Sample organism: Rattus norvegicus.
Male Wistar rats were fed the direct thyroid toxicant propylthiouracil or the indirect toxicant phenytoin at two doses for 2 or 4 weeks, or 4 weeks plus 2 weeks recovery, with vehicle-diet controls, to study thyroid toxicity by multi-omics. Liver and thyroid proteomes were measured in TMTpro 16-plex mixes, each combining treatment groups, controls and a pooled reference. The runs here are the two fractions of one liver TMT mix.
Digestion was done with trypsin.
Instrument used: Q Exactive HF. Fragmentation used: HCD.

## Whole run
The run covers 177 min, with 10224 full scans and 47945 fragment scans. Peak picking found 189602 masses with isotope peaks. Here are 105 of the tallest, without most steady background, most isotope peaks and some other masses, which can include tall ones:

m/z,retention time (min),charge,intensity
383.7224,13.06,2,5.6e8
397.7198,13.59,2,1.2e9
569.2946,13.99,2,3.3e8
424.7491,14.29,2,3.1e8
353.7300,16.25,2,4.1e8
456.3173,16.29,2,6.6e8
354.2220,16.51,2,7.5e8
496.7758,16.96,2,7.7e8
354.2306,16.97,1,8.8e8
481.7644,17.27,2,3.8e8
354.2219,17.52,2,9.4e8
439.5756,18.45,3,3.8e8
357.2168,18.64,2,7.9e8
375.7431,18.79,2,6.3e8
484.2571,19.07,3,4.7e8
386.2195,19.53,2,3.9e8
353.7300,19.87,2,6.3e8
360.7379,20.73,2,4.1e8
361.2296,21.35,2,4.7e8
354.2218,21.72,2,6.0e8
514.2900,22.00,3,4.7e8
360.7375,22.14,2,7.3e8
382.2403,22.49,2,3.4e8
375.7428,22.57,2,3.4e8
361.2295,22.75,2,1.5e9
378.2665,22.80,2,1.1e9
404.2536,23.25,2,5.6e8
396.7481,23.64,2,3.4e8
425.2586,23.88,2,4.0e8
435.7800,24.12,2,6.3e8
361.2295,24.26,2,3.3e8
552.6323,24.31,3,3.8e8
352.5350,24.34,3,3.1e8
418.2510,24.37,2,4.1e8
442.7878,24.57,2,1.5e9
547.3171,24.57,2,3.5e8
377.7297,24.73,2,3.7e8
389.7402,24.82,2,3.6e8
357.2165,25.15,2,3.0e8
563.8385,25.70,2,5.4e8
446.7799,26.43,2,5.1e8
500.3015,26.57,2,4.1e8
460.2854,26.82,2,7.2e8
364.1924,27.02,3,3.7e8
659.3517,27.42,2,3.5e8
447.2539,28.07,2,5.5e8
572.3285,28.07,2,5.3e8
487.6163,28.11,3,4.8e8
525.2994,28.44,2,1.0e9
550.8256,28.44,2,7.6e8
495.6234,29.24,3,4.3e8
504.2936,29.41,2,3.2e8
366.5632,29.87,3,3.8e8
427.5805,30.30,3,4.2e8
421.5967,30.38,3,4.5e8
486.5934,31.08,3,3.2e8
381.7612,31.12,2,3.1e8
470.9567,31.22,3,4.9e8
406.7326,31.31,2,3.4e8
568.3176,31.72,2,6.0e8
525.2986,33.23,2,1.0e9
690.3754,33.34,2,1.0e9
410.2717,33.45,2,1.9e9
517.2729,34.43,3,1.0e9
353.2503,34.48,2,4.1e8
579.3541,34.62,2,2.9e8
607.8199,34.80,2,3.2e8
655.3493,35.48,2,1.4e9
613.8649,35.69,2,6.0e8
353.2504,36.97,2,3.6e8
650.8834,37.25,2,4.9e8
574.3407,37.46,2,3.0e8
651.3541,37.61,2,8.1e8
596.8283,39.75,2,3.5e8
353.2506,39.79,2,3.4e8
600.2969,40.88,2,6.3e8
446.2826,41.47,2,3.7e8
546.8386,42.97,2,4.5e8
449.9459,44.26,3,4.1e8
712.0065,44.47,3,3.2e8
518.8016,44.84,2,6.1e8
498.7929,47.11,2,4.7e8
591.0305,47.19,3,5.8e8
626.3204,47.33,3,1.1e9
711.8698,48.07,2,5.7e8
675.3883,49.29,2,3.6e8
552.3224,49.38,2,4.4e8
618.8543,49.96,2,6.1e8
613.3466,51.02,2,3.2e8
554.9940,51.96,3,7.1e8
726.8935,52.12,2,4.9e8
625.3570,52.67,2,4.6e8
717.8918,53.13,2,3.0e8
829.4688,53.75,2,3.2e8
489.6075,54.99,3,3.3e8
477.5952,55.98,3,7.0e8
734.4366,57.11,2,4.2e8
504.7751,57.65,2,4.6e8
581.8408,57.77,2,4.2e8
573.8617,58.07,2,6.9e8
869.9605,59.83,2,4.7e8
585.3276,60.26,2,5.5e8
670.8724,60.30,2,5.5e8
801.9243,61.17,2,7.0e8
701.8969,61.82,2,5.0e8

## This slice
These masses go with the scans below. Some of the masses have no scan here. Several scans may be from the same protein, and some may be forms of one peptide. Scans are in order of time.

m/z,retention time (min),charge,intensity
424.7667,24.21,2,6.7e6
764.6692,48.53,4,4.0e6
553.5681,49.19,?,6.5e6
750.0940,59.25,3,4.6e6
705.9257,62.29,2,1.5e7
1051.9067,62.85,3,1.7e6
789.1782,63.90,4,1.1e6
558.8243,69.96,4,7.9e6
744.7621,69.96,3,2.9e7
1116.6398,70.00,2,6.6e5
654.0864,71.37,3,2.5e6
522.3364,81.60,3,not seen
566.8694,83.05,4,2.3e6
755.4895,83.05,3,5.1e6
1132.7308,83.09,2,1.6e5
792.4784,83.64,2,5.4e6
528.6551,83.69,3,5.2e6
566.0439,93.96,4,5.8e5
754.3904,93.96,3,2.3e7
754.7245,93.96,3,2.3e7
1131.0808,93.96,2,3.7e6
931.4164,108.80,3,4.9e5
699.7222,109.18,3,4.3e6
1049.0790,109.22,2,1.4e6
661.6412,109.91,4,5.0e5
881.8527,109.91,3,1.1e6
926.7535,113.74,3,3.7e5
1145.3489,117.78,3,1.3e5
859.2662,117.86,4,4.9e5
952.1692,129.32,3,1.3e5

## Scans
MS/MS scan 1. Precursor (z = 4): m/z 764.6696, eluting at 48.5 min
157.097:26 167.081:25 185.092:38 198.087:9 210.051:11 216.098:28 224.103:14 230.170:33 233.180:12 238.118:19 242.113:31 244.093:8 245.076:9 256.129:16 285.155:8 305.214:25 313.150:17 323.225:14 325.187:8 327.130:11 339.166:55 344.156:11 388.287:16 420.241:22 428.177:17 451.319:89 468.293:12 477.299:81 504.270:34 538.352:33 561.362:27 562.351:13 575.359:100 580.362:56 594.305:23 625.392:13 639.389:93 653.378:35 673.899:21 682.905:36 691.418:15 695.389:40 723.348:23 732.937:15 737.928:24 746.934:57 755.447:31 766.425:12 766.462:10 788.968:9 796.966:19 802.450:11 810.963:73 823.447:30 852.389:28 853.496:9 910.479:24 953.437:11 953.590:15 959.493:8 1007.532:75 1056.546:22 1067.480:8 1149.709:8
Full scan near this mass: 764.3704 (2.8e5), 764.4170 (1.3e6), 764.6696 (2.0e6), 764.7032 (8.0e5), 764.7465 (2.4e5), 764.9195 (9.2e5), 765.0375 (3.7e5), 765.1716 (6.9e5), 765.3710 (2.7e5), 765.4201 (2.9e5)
Assignments: 451.319 (y1); 580.362 (y2); 695.389 (y3); 766.425 (y4); 823.447 (y5); 910.479 (y6); 1007.532 (y7); 504.270 (y7++); 420.241 (b1); 953.590 (b3); 477.299 (b3++); 1149.709 (b5); 575.359 (b5++); 639.389 (b6++); 682.905 (b7++); 746.934 (b8++); 810.963 (b9++); 562.351 (y2-H2O); 468.293 (b3-H2O++); 673.899 (b7-H2O++); 737.928 (b8-H2O++); 802.450 (b9-NH3++); 157.097 (int. PS-CO); 167.081 (int. PS-H2O); 185.092 (int. PS); 198.087 (int. QS-H2O); 216.098 (int. QS); 224.103 (int. PSG-H2O); 238.118 (int. PSA-H2O); 242.113 (int. PSG); 244.093 (int. GAD); 245.076 (int. DE); 256.129 (int. PSA); 313.150 (int. QPS); 325.187 (int. PVQ); 344.156 (int. QSQ); 428.177 (int. PSGAD); 305.214 (tag ion)
Likeliest peptide: (tmtpro)-DK(tmtpro)TPVQSQQPSATAPSGADEK(tmtpro) isolated at M+1 (99%)

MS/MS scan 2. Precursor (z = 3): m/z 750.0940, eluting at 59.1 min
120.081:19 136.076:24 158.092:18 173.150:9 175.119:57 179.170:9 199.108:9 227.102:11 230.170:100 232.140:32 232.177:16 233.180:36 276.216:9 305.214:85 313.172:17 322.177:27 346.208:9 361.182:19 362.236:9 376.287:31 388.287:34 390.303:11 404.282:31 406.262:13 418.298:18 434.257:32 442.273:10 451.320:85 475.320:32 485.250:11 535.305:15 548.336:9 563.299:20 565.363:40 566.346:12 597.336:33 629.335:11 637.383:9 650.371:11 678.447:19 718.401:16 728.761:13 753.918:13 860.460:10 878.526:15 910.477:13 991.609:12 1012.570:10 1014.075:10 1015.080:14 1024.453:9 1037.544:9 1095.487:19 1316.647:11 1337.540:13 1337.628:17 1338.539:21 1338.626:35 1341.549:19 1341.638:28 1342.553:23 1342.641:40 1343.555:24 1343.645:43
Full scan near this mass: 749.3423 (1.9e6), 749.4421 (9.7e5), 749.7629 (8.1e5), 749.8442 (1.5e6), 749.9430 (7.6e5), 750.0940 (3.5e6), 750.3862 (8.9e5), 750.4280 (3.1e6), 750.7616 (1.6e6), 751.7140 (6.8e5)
Assignments: 451.320 (y1); 565.363 (y2); 678.447 (y3); 878.526 (y5); 991.609 (y6); 434.257 (b1); 563.299 (b2); 629.335 (b5++); 548.336 (y2-NH3); 406.262 (a1); 535.305 (a2); 728.761 (p-CH4SO+++); 305.214 (tag ion)
Likeliest peptide: (tmtpro)-EEM(ox)K(tmtpro)DIEALNK(tmtpro) (99%)

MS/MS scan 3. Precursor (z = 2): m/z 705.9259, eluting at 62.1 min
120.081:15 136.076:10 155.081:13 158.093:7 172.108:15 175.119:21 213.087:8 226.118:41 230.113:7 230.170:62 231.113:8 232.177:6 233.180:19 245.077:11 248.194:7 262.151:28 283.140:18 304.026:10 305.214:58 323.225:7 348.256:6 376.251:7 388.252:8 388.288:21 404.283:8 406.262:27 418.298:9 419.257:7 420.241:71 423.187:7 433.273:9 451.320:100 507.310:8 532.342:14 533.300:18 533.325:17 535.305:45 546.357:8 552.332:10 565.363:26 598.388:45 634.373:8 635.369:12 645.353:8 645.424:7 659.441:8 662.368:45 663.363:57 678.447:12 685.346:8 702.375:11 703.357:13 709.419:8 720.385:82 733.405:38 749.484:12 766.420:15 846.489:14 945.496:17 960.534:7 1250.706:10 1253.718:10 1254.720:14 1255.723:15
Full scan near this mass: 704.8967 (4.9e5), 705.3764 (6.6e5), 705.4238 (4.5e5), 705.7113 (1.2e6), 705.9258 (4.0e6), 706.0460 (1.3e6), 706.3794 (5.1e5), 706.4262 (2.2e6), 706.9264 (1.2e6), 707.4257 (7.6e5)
Compared with scan 2, this peptide measures about 837.42 Da lighter. The peaks in common include that scan's y1, y2 and y3.
Assignments: 451.320 (y1); 565.363 (y2); 678.447 (y3); 749.484 (y4); 420.241 (b1); 533.325 (b2); 662.368 (b3); 733.405 (b4); 846.489 (b5); 960.534 (b6); 634.373 (a3); 305.214 (tag ion)
Likeliest peptide: (tmtpro)-DIEALNK(tmtpro) (99%)

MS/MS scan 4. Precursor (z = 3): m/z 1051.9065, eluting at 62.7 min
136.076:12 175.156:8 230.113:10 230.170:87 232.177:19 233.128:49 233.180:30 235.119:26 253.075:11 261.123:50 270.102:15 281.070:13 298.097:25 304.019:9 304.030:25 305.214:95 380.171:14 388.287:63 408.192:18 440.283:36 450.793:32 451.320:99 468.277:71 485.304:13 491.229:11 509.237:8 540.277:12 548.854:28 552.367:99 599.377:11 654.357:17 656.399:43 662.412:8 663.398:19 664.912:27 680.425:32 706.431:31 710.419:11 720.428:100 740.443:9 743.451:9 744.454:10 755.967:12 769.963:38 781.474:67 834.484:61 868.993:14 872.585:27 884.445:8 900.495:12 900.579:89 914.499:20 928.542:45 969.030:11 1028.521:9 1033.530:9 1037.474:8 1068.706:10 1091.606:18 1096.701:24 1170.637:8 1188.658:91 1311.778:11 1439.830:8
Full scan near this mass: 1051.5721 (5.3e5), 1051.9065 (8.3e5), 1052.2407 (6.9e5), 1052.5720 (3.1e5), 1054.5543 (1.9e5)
Assignments: 451.320 (y1); 552.367 (y2); 680.425 (y3); 781.474 (y4); 928.542 (y5); 1091.606 (y6); 1188.658 (y7); 468.277 (b1); 900.579 (b2); 450.793 (b2++); 1096.701 (b4); 548.854 (b4++); 599.377 (b5++); 656.399 (b6++); 720.428 (b7++); 769.963 (b8++); 834.484 (b9++); 914.499 (b10++); 662.412 (y3-H2O); 663.398 (y3-NH3); 1170.637 (y7-H2O); 654.357 (y8-H2O++); 440.283 (a1); 872.585 (a2); 1068.706 (a4); 230.113 (int. TQ); 233.128 (int. PY-CO); 235.119 (int. HP); 261.123 (int. PY); 270.102 (int. C(cam)H-CO); 298.097 (int. C(cam)H); 408.192 (int. PYF); 509.237 (int. PYFT); 540.277 (int. PVTNQ); 136.076 (imm. Y); 305.214 (tag ion)
Likeliest peptide: (tmtpro)-YK(tmtpro)PVTNQVEC(cam)HPYFTQTK(tmtpro) isolated at M+1 (99%)

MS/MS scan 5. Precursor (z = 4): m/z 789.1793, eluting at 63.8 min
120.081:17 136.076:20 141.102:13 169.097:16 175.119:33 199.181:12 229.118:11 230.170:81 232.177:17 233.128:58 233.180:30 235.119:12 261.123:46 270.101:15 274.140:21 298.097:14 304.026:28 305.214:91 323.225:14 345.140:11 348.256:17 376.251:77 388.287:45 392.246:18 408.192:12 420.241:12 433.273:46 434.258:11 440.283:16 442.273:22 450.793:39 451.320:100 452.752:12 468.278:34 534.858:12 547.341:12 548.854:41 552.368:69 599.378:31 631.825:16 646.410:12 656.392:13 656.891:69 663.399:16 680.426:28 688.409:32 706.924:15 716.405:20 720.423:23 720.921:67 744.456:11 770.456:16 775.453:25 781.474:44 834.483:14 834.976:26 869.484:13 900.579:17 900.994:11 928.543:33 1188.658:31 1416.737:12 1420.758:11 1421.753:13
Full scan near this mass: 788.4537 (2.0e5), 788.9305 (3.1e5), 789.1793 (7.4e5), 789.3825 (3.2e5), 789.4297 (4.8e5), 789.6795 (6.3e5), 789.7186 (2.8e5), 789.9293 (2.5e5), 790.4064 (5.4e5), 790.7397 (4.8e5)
Assignments: 451.320 (y1); 552.368 (y2); 680.426 (y3); 781.474 (y4); 928.543 (y5); 1188.658 (y7); 468.278 (b1); 900.579 (b2); 450.793 (b2++); 548.854 (b4++); 599.378 (b5++); 656.891 (b6++); 720.921 (b7++); 770.456 (b8++); 834.976 (b9++); 663.399 (y3-NH3); 440.283 (a1); 229.118 (int. VE); 233.128 (int. PY-CO); 235.119 (int. HP); 261.123 (int. PY); 270.101 (int. C(cam)H-CO); 298.097 (int. C(cam)H); 345.140 (int. TN(deam)Q); 408.192 (int. PYF); 120.081 (imm. F); 136.076 (imm. Y); 305.214 (tag ion)
Likeliest peptide: (tmtpro)-YK(tmtpro)PVTN(deam)QVEC(cam)HPYFTQTK(tmtpro) (95%)

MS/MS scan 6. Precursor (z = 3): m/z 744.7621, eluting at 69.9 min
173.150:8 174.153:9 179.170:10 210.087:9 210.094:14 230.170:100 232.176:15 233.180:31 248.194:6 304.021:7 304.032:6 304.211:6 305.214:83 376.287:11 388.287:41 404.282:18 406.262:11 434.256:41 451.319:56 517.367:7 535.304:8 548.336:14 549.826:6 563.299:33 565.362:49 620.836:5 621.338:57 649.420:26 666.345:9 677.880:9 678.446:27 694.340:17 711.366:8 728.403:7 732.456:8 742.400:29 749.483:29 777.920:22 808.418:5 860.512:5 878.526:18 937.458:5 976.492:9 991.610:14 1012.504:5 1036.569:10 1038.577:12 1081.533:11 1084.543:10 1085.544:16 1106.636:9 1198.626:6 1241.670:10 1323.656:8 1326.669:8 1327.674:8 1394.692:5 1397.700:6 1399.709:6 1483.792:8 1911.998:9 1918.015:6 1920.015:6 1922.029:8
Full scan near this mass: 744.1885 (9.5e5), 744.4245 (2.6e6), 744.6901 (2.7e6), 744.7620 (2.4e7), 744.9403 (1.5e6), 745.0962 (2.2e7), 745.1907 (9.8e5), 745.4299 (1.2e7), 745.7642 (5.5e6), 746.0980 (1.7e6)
Compared with scan 2, the neutral mass is about 16.00 Da lighter. Recurring here: that scan's b1, b2, y1, y2, y3, y5 and y6. Moved by the same mass, divided by the ion's charge: that scan's b5++ to 621.338.
Assignments: 451.319 (y1); 565.362 (y2); 678.446 (y3); 749.483 (y4); 878.526 (y5); 991.610 (y6); 1106.636 (y7); 434.256 (b1); 563.299 (b2); 694.340 (b3); 1241.670 (b5); 621.338 (b5++); 677.880 (b6++); 1483.792 (b7); 742.400 (b7++); 777.920 (b8++); 548.336 (y2-NH3); 732.456 (y4-NH3); 860.512 (y5-H2O); 406.262 (a1); 535.304 (a2); 666.345 (a3); 808.418 (int. EMK(tmtpro)D); 305.214 (tag ion)
Likeliest peptide: (tmtpro)-EEMK(tmtpro)DIEALNK(tmtpro) (99%)

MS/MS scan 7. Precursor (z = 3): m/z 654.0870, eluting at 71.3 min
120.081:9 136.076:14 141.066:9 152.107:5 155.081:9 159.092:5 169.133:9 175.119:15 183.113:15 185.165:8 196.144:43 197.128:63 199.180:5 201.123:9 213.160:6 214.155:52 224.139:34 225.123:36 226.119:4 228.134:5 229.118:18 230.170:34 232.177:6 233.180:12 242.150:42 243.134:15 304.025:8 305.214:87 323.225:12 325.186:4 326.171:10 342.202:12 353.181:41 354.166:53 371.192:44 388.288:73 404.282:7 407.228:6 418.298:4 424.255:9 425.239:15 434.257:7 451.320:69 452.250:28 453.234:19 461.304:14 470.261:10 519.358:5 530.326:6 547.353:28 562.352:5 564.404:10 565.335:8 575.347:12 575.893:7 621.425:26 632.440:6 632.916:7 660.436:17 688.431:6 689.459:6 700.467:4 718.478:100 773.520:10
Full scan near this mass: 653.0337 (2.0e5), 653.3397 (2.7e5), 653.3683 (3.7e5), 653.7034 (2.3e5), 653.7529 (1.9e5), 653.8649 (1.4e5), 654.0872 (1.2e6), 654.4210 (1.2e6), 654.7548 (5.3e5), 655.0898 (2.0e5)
Assignments: 451.320 (y1); 564.404 (y2); 621.425 (y3); 718.478 (y4); 575.893 (y5++); 632.916 (y6++); 689.459 (y7++); 242.150 (b2); 371.192 (b3); 470.261 (b4); 700.467 (y4-H2O); 224.139 (b2-H2O); 225.123 (b2-NH3); 353.181 (b3-H2O); 354.166 (b3-NH3); 452.250 (b4-H2O); 453.234 (b4-NH3); 565.335 (b5-H2O); 214.155 (a2); 155.081 (int. PG); 185.165 (int. VI-CO); 201.123 (int. EV-CO); 213.160 (int. VI); 228.134 (int. LN); 229.118 (int. EV); 243.134 (int. LE); 342.202 (int. LEV); 519.358 (int. NK(tmtpro)-CO); 547.353 (int. NK(tmtpro)); 660.436 (int. LNK(tmtpro)); 773.520 (int. ILNK(tmtpro)); 305.214 (tag ion)
Likeliest peptide: QLEVILNK(tmtpro)PGLK(tmtpro) (99%)

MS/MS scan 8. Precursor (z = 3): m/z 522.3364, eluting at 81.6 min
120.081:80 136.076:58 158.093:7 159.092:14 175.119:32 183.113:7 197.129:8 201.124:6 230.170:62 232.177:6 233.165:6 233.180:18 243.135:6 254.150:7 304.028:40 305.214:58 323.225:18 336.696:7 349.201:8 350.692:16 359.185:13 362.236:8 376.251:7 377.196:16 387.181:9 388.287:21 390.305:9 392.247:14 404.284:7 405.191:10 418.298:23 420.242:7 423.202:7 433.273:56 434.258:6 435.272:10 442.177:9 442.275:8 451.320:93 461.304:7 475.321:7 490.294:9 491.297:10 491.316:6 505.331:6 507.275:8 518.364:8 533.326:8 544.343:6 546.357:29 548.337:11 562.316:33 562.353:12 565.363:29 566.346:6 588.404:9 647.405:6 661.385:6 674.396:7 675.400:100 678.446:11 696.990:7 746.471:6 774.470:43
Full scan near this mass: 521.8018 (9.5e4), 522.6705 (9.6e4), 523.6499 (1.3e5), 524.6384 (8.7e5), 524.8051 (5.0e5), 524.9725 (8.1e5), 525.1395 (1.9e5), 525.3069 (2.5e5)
Assignments: 451.320 (y1); 565.363 (y2); 678.446 (y3); 433.273 (b1); 546.357 (b2); 675.400 (b3); 774.470 (b4); 548.337 (y2-NH3); 518.364 (a2); 647.405 (a3); 746.471 (a4); 305.214 (tag ion)
Likeliest peptide: (tmtpro)-QLEVILNK(tmtpro) (99%)

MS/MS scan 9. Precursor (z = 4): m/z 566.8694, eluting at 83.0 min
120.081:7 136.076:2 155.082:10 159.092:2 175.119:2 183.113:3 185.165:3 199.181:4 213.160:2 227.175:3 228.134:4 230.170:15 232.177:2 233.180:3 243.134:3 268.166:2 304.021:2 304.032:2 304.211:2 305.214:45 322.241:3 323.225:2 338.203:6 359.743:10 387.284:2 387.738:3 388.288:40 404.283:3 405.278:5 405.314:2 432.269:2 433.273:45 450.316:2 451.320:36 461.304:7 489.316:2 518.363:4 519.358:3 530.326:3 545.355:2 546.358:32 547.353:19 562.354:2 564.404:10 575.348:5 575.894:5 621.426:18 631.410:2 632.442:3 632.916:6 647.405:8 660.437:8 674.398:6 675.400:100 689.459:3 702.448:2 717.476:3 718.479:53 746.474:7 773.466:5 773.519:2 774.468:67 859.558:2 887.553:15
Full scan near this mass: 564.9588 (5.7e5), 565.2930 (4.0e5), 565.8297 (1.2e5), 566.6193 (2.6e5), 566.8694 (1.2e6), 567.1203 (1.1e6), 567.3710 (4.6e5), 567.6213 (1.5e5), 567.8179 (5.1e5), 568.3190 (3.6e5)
Compared with scan 7, this peptide measures about 304.21 Da heavier. Recurring here: scan 7's y1, y2, y3, y4, y5++, y6++ and y7++. Moved by the same mass: scan 7's b2 to 546.358, b3 to 675.400, b4 to 774.468.
Assignments: 451.320 (y1); 564.404 (y2); 621.426 (y3); 718.479 (y4); 359.743 (y4++); 575.894 (y5++); 632.916 (y6++); 689.459 (y7++); 433.273 (b1); 546.358 (b2); 675.400 (b3); 774.468 (b4); 887.553 (b5); 405.278 (a1); 518.363 (a2); 647.405 (a3); 746.474 (a4); 859.558 (a5); 155.082 (int. PG); 185.165 (int. VI-CO); 199.181 (int. IL-CO); 213.160 (int. VI); 227.175 (int. IL); 228.134 (int. LN); 243.134 (int. LE); 268.166 (int. PGL); 519.358 (int. NK(tmtpro)-CO); 547.353 (int. NK(tmtpro)); 660.437 (int. LNK(tmtpro)); 773.519 (int. ILNK(tmtpro)); 305.214 (tag ion)
Likeliest peptide: (tmtpro)-QLEVILNK(tmtpro)PGLK(tmtpro) (99%)

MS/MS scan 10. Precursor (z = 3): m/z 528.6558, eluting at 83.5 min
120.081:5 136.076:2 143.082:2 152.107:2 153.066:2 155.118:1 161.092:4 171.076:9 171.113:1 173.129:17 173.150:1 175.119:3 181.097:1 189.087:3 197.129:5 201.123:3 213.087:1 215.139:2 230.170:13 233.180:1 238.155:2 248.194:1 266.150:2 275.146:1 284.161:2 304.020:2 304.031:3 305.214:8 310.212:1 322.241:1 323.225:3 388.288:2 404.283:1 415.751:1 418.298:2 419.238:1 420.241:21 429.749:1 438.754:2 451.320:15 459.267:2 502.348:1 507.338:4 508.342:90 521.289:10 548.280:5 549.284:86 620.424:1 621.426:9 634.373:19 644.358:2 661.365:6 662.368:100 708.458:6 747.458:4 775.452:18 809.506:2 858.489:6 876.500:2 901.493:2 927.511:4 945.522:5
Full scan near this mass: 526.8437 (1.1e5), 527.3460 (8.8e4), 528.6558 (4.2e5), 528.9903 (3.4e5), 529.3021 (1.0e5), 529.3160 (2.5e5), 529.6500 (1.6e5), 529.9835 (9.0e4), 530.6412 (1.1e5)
Assignments: 451.320 (y1); 508.342 (y2); 621.426 (y3); 708.458 (y4); 809.506 (y5); 420.241 (b1); 549.284 (b2); 662.368 (b3); 775.452 (b4); 876.500 (b5); 644.358 (b3-H2O); 858.489 (b5-H2O); 945.522 (b6-H2O); 521.289 (a2); 634.373 (a3); 747.458 (a4); 161.092 (int. TS-CO); 171.076 (int. TS-H2O); 171.113 (int. LG); 173.129 (int. SL-CO); 189.087 (int. TS); 197.129 (int. LT-H2O); 201.123 (int. SL); 215.139 (int. LT); 305.214 (tag ion)
Likeliest peptide: (tmtpro)-DELLTSLGK(tmtpro) (99%)

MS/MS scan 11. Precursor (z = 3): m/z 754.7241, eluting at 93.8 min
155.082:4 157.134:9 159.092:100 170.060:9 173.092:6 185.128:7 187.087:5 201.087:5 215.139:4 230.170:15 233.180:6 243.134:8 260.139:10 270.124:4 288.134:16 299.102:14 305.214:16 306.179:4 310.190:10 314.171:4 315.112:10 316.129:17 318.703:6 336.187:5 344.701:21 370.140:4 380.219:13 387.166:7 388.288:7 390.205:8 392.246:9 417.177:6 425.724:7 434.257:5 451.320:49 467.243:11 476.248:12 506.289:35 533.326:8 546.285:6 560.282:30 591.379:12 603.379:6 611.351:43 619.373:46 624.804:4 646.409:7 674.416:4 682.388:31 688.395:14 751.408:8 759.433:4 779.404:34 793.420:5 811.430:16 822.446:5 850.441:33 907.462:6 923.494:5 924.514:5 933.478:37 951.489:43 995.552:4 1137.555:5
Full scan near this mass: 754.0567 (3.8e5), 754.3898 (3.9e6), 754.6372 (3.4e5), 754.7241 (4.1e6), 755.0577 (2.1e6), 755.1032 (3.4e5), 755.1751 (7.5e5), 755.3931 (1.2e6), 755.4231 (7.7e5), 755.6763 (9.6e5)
Assignments: 451.320 (y1); 611.351 (y2); 306.179 (y2++); 682.388 (y3); 811.430 (y4); 924.514 (y5); 995.552 (y6); 392.246 (b1); 506.289 (b2); 619.373 (b3); 779.404 (b4); 850.441 (b5); 951.489 (b6); 793.420 (y4-H2O); 933.478 (b6-H2O); 591.379 (a3); 751.408 (a4); 822.446 (a5); 923.494 (a6); 155.082 (int. AT-H2O); 157.134 (int. AL-CO); 173.092 (int. AT); 185.128 (int. AL); 201.087 (int. EA); 215.139 (int. LE-CO); 243.134 (int. LE); 260.139 (int. TW-CO); 270.124 (int. TW-H2O); 288.134 (int. TW); 314.171 (int. EAL); 316.129 (int. WE); 387.166 (int. WEA); 417.177 (int. TWE); 159.092 (imm. W); 305.214 (tag ion)
Likeliest peptide: (tmtpro)-SNLC(cam)ATWEALEAC(cam)K(tmtpro) isolated at M+1 (99%)

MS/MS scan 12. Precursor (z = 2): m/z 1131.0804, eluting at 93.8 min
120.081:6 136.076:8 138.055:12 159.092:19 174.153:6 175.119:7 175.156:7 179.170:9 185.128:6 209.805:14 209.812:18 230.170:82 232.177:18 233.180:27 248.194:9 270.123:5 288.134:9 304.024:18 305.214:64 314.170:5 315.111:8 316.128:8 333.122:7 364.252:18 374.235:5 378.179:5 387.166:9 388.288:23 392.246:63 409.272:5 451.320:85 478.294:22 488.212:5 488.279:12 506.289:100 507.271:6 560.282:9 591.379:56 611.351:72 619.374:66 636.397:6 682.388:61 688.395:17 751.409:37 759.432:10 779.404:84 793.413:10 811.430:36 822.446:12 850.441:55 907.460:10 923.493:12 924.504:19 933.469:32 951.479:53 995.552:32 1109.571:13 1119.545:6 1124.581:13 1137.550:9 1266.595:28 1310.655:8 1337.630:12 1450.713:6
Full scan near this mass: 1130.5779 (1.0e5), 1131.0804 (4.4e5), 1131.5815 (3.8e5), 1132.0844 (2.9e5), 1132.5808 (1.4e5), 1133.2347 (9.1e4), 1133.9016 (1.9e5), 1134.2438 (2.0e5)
Assignments: 451.320 (y1); 611.351 (y2); 682.388 (y3); 811.430 (y4); 995.552 (y6); 392.246 (b1); 506.289 (b2); 619.374 (b3); 779.404 (b4); 850.441 (b5); 793.413 (y4-H2O); 488.279 (b2-H2O); 933.469 (b6-H2O); 364.252 (a1); 478.294 (a2); 591.379 (a3); 751.409 (a4); 822.446 (a5); 185.128 (int. AL); 270.123 (int. TW-H2O); 288.134 (int. TW); 314.170 (int. EAL); 315.111 (int. C(cam)AT-H2O); 316.128 (int. WE); 333.122 (int. C(cam)AT); 387.166 (int. WEA); 488.212 (int. ATWE); 159.092 (imm. W); 305.214 (tag ion)
Likeliest peptide: (tmtpro)-SNLC(cam)ATWEALEAC(cam)K(tmtpro) (99%)

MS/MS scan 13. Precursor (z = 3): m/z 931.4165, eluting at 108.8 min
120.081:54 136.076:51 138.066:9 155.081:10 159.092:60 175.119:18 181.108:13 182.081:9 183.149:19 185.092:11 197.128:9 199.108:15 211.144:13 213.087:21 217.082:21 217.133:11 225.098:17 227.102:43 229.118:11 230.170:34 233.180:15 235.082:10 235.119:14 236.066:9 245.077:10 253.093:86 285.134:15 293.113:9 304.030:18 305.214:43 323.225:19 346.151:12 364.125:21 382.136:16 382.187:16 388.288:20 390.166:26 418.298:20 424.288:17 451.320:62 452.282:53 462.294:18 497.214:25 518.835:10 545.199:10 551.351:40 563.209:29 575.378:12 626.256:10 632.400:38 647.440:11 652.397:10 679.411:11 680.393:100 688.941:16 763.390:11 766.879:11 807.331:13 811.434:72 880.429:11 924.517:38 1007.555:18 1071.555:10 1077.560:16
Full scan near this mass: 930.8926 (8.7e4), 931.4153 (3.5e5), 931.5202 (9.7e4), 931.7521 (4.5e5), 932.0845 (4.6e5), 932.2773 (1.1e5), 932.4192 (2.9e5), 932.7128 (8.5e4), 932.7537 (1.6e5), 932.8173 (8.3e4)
Assignments: 182.081 (y1); 563.209 (y4); 807.331 (y6); 452.282 (b1); 551.351 (b2); 680.393 (b3); 811.434 (b4); 924.517 (b5); 1071.555 (b6); 293.113 (y2-H2O); 545.199 (y4-H2O); 1007.555 (b6-CH4SO); 424.288 (a1); 652.397 (a3); 364.125 (int. HDE-H2O); 382.136 (int. HDE); 382.187 (int. PFH); 390.166 (int. PEY); 497.214 (int. PFHD); 626.256 (int. PFHDE); 120.081 (imm. F); 136.076 (imm. Y); 159.092 (imm. W); 305.214 (tag ion)
Likeliest peptide: (tmtpro)-FVEMLM(ox)WSDHPEYPFHDEY (99%)

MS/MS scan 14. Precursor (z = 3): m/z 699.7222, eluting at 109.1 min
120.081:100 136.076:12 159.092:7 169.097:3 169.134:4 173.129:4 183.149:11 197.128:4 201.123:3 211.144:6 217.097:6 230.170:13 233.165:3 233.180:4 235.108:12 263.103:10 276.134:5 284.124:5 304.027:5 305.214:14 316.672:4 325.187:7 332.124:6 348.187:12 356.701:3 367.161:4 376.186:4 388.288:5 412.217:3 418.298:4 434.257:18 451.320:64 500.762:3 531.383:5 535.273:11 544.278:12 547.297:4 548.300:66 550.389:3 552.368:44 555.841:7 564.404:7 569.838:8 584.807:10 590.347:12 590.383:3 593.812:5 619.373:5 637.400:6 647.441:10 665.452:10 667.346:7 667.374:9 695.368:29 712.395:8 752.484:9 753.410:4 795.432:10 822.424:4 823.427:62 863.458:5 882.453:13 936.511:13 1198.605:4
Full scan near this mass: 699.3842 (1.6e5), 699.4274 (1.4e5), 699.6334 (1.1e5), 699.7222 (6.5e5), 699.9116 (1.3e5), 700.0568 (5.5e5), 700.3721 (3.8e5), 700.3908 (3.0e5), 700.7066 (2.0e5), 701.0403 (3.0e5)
Assignments: 451.320 (y1); 552.368 (y2); 665.452 (y3); 752.484 (y4); 434.257 (b1); 548.300 (b2); 695.368 (b3); 823.427 (b4); 936.511 (b5); 1198.605 (b7); 647.441 (y3-H2O); 667.374 (a3); 795.432 (a4); 173.129 (int. SL-CO); 201.123 (int. SL); 217.097 (int. FS-H2O); 235.108 (int. FS); 263.103 (int. FD); 276.134 (int. FQ); 376.186 (int. IFD); 120.081 (imm. F); 305.214 (tag ion)
Likeliest peptide: (tmtpro)-ENFQIFDFSLTK(tmtpro) (99%)

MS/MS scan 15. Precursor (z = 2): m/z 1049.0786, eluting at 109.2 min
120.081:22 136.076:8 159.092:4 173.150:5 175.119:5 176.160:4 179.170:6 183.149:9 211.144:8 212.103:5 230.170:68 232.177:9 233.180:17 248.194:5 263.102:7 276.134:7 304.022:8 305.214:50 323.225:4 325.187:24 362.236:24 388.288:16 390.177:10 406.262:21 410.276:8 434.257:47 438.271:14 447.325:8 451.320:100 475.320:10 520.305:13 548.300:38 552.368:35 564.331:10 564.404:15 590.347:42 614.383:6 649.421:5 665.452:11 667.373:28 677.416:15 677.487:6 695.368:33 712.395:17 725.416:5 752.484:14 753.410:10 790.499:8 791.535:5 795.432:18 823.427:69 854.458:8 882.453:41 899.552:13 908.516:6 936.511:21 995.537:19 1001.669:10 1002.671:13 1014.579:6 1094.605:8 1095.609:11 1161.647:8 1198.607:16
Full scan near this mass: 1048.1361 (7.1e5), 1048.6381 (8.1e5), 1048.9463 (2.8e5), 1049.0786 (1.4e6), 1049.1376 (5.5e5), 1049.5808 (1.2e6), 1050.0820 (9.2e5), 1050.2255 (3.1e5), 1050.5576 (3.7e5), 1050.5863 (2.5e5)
Same neutral mass as scan 14, at another charge and at about the same time. The peaks in common include that scan's b3, b4, b5, b7, y1, y2, y3 and y4.
Assignments: 451.320 (y1); 552.368 (y2); 665.452 (y3); 752.484 (y4); 899.552 (y5); 1014.579 (y6); 1161.647 (y7); 434.257 (b1); 548.300 (b2); 695.368 (b3); 823.427 (b4); 936.511 (b5); 1198.607 (b7); 406.262 (a1); 520.305 (a2); 667.373 (a3); 795.432 (a4); 908.516 (a5); 263.102 (int. FD); 276.134 (int. FQ); 390.177 (int. NFQ); 120.081 (imm. F); 305.214 (tag ion)
Likeliest peptide: (tmtpro)-ENFQIFDFSLTK(tmtpro) (99%)
Probably mixed in: (tmtpro)-GIDYEIVPINLIK(tmtpro)/2 at m/z 1048.14, with 475.320 (b2); 564.404 (y2); 590.347 (b3); 677.487 (y3); 753.410 (b4); 791.535 (y4); 882.453 (b5); 995.537 (b6); 1001.669 (y6); 1094.605 (b7)

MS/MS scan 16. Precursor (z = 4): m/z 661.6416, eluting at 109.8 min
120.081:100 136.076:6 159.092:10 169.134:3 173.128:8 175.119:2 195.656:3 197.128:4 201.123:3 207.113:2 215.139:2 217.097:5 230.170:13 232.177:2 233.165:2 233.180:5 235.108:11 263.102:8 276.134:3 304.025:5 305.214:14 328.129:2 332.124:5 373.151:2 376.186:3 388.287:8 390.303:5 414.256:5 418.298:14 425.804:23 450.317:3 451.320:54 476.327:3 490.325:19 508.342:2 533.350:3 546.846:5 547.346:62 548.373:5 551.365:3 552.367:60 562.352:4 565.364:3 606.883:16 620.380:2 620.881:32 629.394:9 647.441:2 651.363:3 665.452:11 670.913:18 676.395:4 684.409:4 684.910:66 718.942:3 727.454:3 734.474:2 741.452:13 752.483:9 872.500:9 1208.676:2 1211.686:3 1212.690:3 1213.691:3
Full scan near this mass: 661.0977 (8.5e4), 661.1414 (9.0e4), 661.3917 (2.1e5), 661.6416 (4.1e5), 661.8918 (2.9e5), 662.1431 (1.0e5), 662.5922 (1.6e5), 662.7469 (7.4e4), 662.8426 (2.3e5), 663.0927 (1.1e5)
Assignments: 451.320 (y1); 552.367 (y2); 665.452 (y3); 752.483 (y4); 418.298 (b1); 425.804 (b2++); 490.325 (b3++); 547.346 (b4++); 620.881 (b5++); 684.910 (b6++); 741.452 (b7++); 872.500 (b9++); 647.441 (y3-H2O); 734.474 (y4-H2O); 676.395 (b6-NH3++); 390.303 (a1); 173.128 (int. SL-CO); 197.128 (int. LT-H2O); 201.123 (int. SL); 207.113 (int. FS-CO); 215.139 (int. LT); 217.097 (int. FS-H2O); 235.108 (int. FS); 263.102 (int. FD); 276.134 (int. FQ); 376.186 (int. IFD); 562.352 (int. K(tmtpro)E); 120.081 (imm. F); 305.214 (tag ion)
Likeliest peptide: (tmtpro)-IK(tmtpro)ENFQIFDFSLTK(tmtpro) isolated at M+1 (99%)

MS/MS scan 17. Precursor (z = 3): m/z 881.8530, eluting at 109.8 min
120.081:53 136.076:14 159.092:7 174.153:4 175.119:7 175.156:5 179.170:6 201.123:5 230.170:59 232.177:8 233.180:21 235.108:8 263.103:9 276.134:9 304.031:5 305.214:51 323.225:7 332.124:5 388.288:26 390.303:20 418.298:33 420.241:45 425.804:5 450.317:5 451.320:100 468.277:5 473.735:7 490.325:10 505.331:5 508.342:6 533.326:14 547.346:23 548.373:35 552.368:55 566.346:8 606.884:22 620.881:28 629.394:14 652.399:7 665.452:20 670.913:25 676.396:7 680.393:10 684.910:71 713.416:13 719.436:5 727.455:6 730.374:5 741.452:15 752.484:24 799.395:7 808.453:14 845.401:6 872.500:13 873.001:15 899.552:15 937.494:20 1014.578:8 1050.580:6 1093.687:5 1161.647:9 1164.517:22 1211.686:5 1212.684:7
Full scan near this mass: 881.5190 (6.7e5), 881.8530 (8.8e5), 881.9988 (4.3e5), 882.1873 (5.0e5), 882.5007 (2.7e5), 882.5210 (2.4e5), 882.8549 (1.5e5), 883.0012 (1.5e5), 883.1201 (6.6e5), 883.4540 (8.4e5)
Assignments: 451.320 (y1); 552.368 (y2); 665.452 (y3); 752.484 (y4); 899.552 (y5); 1014.578 (y6); 1161.647 (y7); 418.298 (b1); 425.804 (b2++); 490.325 (b3++); 1093.687 (b4); 547.346 (b4++); 620.881 (b5++); 684.910 (b6++); 741.452 (b7++); 872.500 (b9++); 676.396 (b6-NH3++); 390.303 (a1); 201.123 (int. SL); 235.108 (int. FS); 263.103 (int. FD); 276.134 (int. FQ); 120.081 (imm. F); 305.214 (tag ion); 873.001 (b9++ 13C)
Likeliest peptide: (tmtpro)-IK(tmtpro)ENFQIFDFSLTK(tmtpro) isolated at M+1 (99%)

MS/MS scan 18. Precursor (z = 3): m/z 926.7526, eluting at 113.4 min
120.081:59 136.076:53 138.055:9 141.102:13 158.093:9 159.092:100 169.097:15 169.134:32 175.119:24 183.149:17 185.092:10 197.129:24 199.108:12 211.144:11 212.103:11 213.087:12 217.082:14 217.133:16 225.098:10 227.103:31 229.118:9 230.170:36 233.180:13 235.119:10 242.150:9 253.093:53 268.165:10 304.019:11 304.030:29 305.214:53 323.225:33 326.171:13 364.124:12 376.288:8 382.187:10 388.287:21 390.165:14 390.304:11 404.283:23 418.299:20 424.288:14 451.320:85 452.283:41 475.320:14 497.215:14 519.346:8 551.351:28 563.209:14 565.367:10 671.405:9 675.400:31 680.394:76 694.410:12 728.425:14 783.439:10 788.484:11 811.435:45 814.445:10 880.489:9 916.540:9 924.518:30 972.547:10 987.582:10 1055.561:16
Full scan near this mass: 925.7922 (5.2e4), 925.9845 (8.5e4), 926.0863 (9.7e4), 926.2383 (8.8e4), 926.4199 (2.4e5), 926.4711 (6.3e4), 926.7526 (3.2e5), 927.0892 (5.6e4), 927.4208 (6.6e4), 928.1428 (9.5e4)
Assignments: 563.209 (y4); 452.283 (b1); 551.351 (b2); 680.394 (b3); 811.435 (b4); 924.518 (b5); 1055.561 (b6); 424.288 (a1); 783.439 (a4); 382.187 (int. PFH); 390.165 (int. PEY); 497.215 (int. PFHD); 120.081 (imm. F); 136.076 (imm. Y); 159.092 (imm. W); 305.214 (tag ion)
Likeliest peptide: (tmtpro)-FVEMLMWSDHPEYPFHDEY isolated at M+2 (75%); or something unlisted (25%)

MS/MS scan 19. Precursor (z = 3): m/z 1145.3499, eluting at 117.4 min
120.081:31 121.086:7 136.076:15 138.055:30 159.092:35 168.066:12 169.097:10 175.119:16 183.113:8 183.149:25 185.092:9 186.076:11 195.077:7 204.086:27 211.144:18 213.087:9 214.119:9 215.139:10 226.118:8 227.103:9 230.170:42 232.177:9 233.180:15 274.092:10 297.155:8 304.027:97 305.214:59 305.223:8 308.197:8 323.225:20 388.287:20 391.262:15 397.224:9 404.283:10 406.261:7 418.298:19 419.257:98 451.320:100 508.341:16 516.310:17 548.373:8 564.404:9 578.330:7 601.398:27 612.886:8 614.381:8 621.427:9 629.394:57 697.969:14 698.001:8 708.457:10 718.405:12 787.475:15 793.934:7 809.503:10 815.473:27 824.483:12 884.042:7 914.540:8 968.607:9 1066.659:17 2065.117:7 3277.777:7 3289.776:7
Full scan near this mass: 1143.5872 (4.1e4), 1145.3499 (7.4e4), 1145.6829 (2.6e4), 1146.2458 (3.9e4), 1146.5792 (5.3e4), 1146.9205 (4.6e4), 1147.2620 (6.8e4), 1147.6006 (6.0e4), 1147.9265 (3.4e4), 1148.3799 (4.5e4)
Assignments: 451.320 (y1); 508.341 (y2); 621.427 (y3); 708.457 (y4); 809.503 (y5); 1066.659 (y14++); 419.257 (b1); 516.310 (b2); 629.394 (b3); 815.473 (b4); 914.540 (b5); 391.262 (a1); 601.398 (a3); 787.475 (a4); 308.197 (int. PPL); 397.224 (int. PLW); 968.607 (int. PPLLK(tmtpro)D); 159.092 (imm. W); 305.214 (tag ion)
Likeliest peptide: (tmtpro)-NPLWVNVSSPPLLK(tmtpro)DELLTSLGK(tmtpro) isolated at M+1 (98%)

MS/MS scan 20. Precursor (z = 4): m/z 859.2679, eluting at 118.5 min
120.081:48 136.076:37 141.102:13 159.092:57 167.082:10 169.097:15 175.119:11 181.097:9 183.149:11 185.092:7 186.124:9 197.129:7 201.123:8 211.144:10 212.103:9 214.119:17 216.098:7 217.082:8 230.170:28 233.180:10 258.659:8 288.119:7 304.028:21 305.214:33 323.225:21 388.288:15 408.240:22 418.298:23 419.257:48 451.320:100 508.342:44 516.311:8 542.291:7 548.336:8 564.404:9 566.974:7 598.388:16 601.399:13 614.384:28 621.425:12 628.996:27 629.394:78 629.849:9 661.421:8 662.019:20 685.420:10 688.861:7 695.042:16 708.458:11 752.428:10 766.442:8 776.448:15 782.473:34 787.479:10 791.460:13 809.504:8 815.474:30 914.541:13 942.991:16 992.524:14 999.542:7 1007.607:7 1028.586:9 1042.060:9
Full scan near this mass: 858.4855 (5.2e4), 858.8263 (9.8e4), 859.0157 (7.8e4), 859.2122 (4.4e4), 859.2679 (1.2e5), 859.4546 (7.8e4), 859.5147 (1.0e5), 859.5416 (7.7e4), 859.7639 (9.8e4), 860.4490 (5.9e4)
Assignments: 451.320 (y1); 508.342 (y2); 621.425 (y3); 708.458 (y4); 809.504 (y5); 419.257 (b1); 516.311 (b2); 629.394 (b3); 815.474 (b4); 914.541 (b5); 1028.586 (b6); 601.399 (a3); 787.479 (a4); 661.421 (int. LK(tmtpro)D); 159.092 (imm. W); 305.214 (tag ion)
Likeliest peptide: (tmtpro)-NPLWVNVSSPPLLK(tmtpro)DELLTSLGK(tmtpro) isolated at M+1 (99%)

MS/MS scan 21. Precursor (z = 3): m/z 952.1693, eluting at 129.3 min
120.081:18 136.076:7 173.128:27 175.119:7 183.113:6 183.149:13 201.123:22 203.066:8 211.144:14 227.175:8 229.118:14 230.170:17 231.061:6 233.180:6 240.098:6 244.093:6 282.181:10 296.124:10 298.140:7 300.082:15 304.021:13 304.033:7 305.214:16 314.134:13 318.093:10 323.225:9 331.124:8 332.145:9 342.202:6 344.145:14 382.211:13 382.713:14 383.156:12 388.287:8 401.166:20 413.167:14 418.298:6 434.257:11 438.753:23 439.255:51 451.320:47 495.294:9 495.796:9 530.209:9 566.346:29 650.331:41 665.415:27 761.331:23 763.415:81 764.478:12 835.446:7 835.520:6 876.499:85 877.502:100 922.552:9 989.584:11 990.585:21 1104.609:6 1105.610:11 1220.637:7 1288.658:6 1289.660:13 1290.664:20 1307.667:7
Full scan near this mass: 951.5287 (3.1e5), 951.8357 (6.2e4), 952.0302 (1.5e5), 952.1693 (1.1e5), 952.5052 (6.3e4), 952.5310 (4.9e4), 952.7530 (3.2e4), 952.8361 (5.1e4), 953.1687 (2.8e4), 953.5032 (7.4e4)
Assignments: none made
Likeliest peptide: not identified

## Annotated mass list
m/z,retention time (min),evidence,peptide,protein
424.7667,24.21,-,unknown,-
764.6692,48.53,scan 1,(tmtpro)-DK(tmtpro)TPVQSQQPSATAPSGADEK(tmtpro) isolated at M+1,Psmd2
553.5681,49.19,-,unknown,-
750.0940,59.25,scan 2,(tmtpro)-EEM(ox)K(tmtpro)DIEALNK(tmtpro),Akr1d1
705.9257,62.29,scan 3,(tmtpro)-DIEALNK(tmtpro),Akr1d1
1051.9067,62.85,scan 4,(tmtpro)-YK(tmtpro)PVTNQVEC(cam)HPYFTQTK(tmtpro) isolated at M+1,Akr1d1
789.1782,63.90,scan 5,(tmtpro)-YK(tmtpro)PVTN(deam)QVEC(cam)HPYFTQTK(tmtpro),Akr1d1
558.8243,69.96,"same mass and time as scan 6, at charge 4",(tmtpro)-EEMK(tmtpro)DIEALNK(tmtpro),Akr1d1
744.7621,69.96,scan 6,(tmtpro)-EEMK(tmtpro)DIEALNK(tmtpro),Akr1d1
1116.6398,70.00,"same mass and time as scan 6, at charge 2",(tmtpro)-EEMK(tmtpro)DIEALNK(tmtpro),Akr1d1
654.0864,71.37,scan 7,QLEVILNK(tmtpro)PGLK(tmtpro),Akr1d1
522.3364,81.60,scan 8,(tmtpro)-QLEVILNK(tmtpro),Akr1d1
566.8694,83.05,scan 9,(tmtpro)-QLEVILNK(tmtpro)PGLK(tmtpro),Akr1d1
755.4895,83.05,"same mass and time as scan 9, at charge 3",(tmtpro)-QLEVILNK(tmtpro)PGLK(tmtpro),Akr1d1
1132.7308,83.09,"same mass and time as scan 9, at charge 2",(tmtpro)-QLEVILNK(tmtpro)PGLK(tmtpro),Akr1d1
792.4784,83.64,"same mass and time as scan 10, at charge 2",(tmtpro)-DELLTSLGK(tmtpro),Akr1d1
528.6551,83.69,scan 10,(tmtpro)-DELLTSLGK(tmtpro),Akr1d1
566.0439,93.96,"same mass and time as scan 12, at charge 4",(tmtpro)-SNLC(cam)ATWEALEAC(cam)K(tmtpro),Akr1d1
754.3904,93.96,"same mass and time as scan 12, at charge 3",(tmtpro)-SNLC(cam)ATWEALEAC(cam)K(tmtpro),Akr1d1
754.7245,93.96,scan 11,(tmtpro)-SNLC(cam)ATWEALEAC(cam)K(tmtpro) isolated at M+1,Akr1d1
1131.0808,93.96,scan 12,(tmtpro)-SNLC(cam)ATWEALEAC(cam)K(tmtpro),Akr1d1
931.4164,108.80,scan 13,(tmtpro)-FVEMLM(ox)WSDHPEYPFHDEY,Akr1d1
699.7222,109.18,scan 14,(tmtpro)-ENFQIFDFSLTK(tmtpro),Akr1d1
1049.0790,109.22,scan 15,(tmtpro)-ENFQIFDFSLTK(tmtpro),Akr1d1
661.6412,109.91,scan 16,(tmtpro)-IK(tmtpro)ENFQIFDFSLTK(tmtpro) isolated at M+1,Akr1d1
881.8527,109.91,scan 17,(tmtpro)-IK(tmtpro)ENFQIFDFSLTK(tmtpro) isolated at M+1,Akr1d1
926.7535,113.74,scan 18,(tmtpro)-FVEMLMWSDHPEYPFHDEY isolated at M+2 (uncertain),"Akr1d1, if the peptide is right"
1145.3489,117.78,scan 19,(tmtpro)-NPLWVNVSSPPLLK(tmtpro)DELLTSLGK(tmtpro) isolated at M+1,Akr1d1
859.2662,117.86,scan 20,(tmtpro)-NPLWVNVSSPPLLK(tmtpro)DELLTSLGK(tmtpro) isolated at M+1,Akr1d1
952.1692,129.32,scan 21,unknown,-

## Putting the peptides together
- Scans 2, 3, 4, 5, 6, 7, 8, 9, 10, 11, 12, 13, 14, 15, 16, 17, 19 and 20: 11 peptides of Aldo-keto reductase family 1 member D1 (Akr1d1, P31210). These scans cover residues 144-157, 174-203, 227-249, 280-304 and 308-326 of its 326 residues. Scan 18 may belong here too.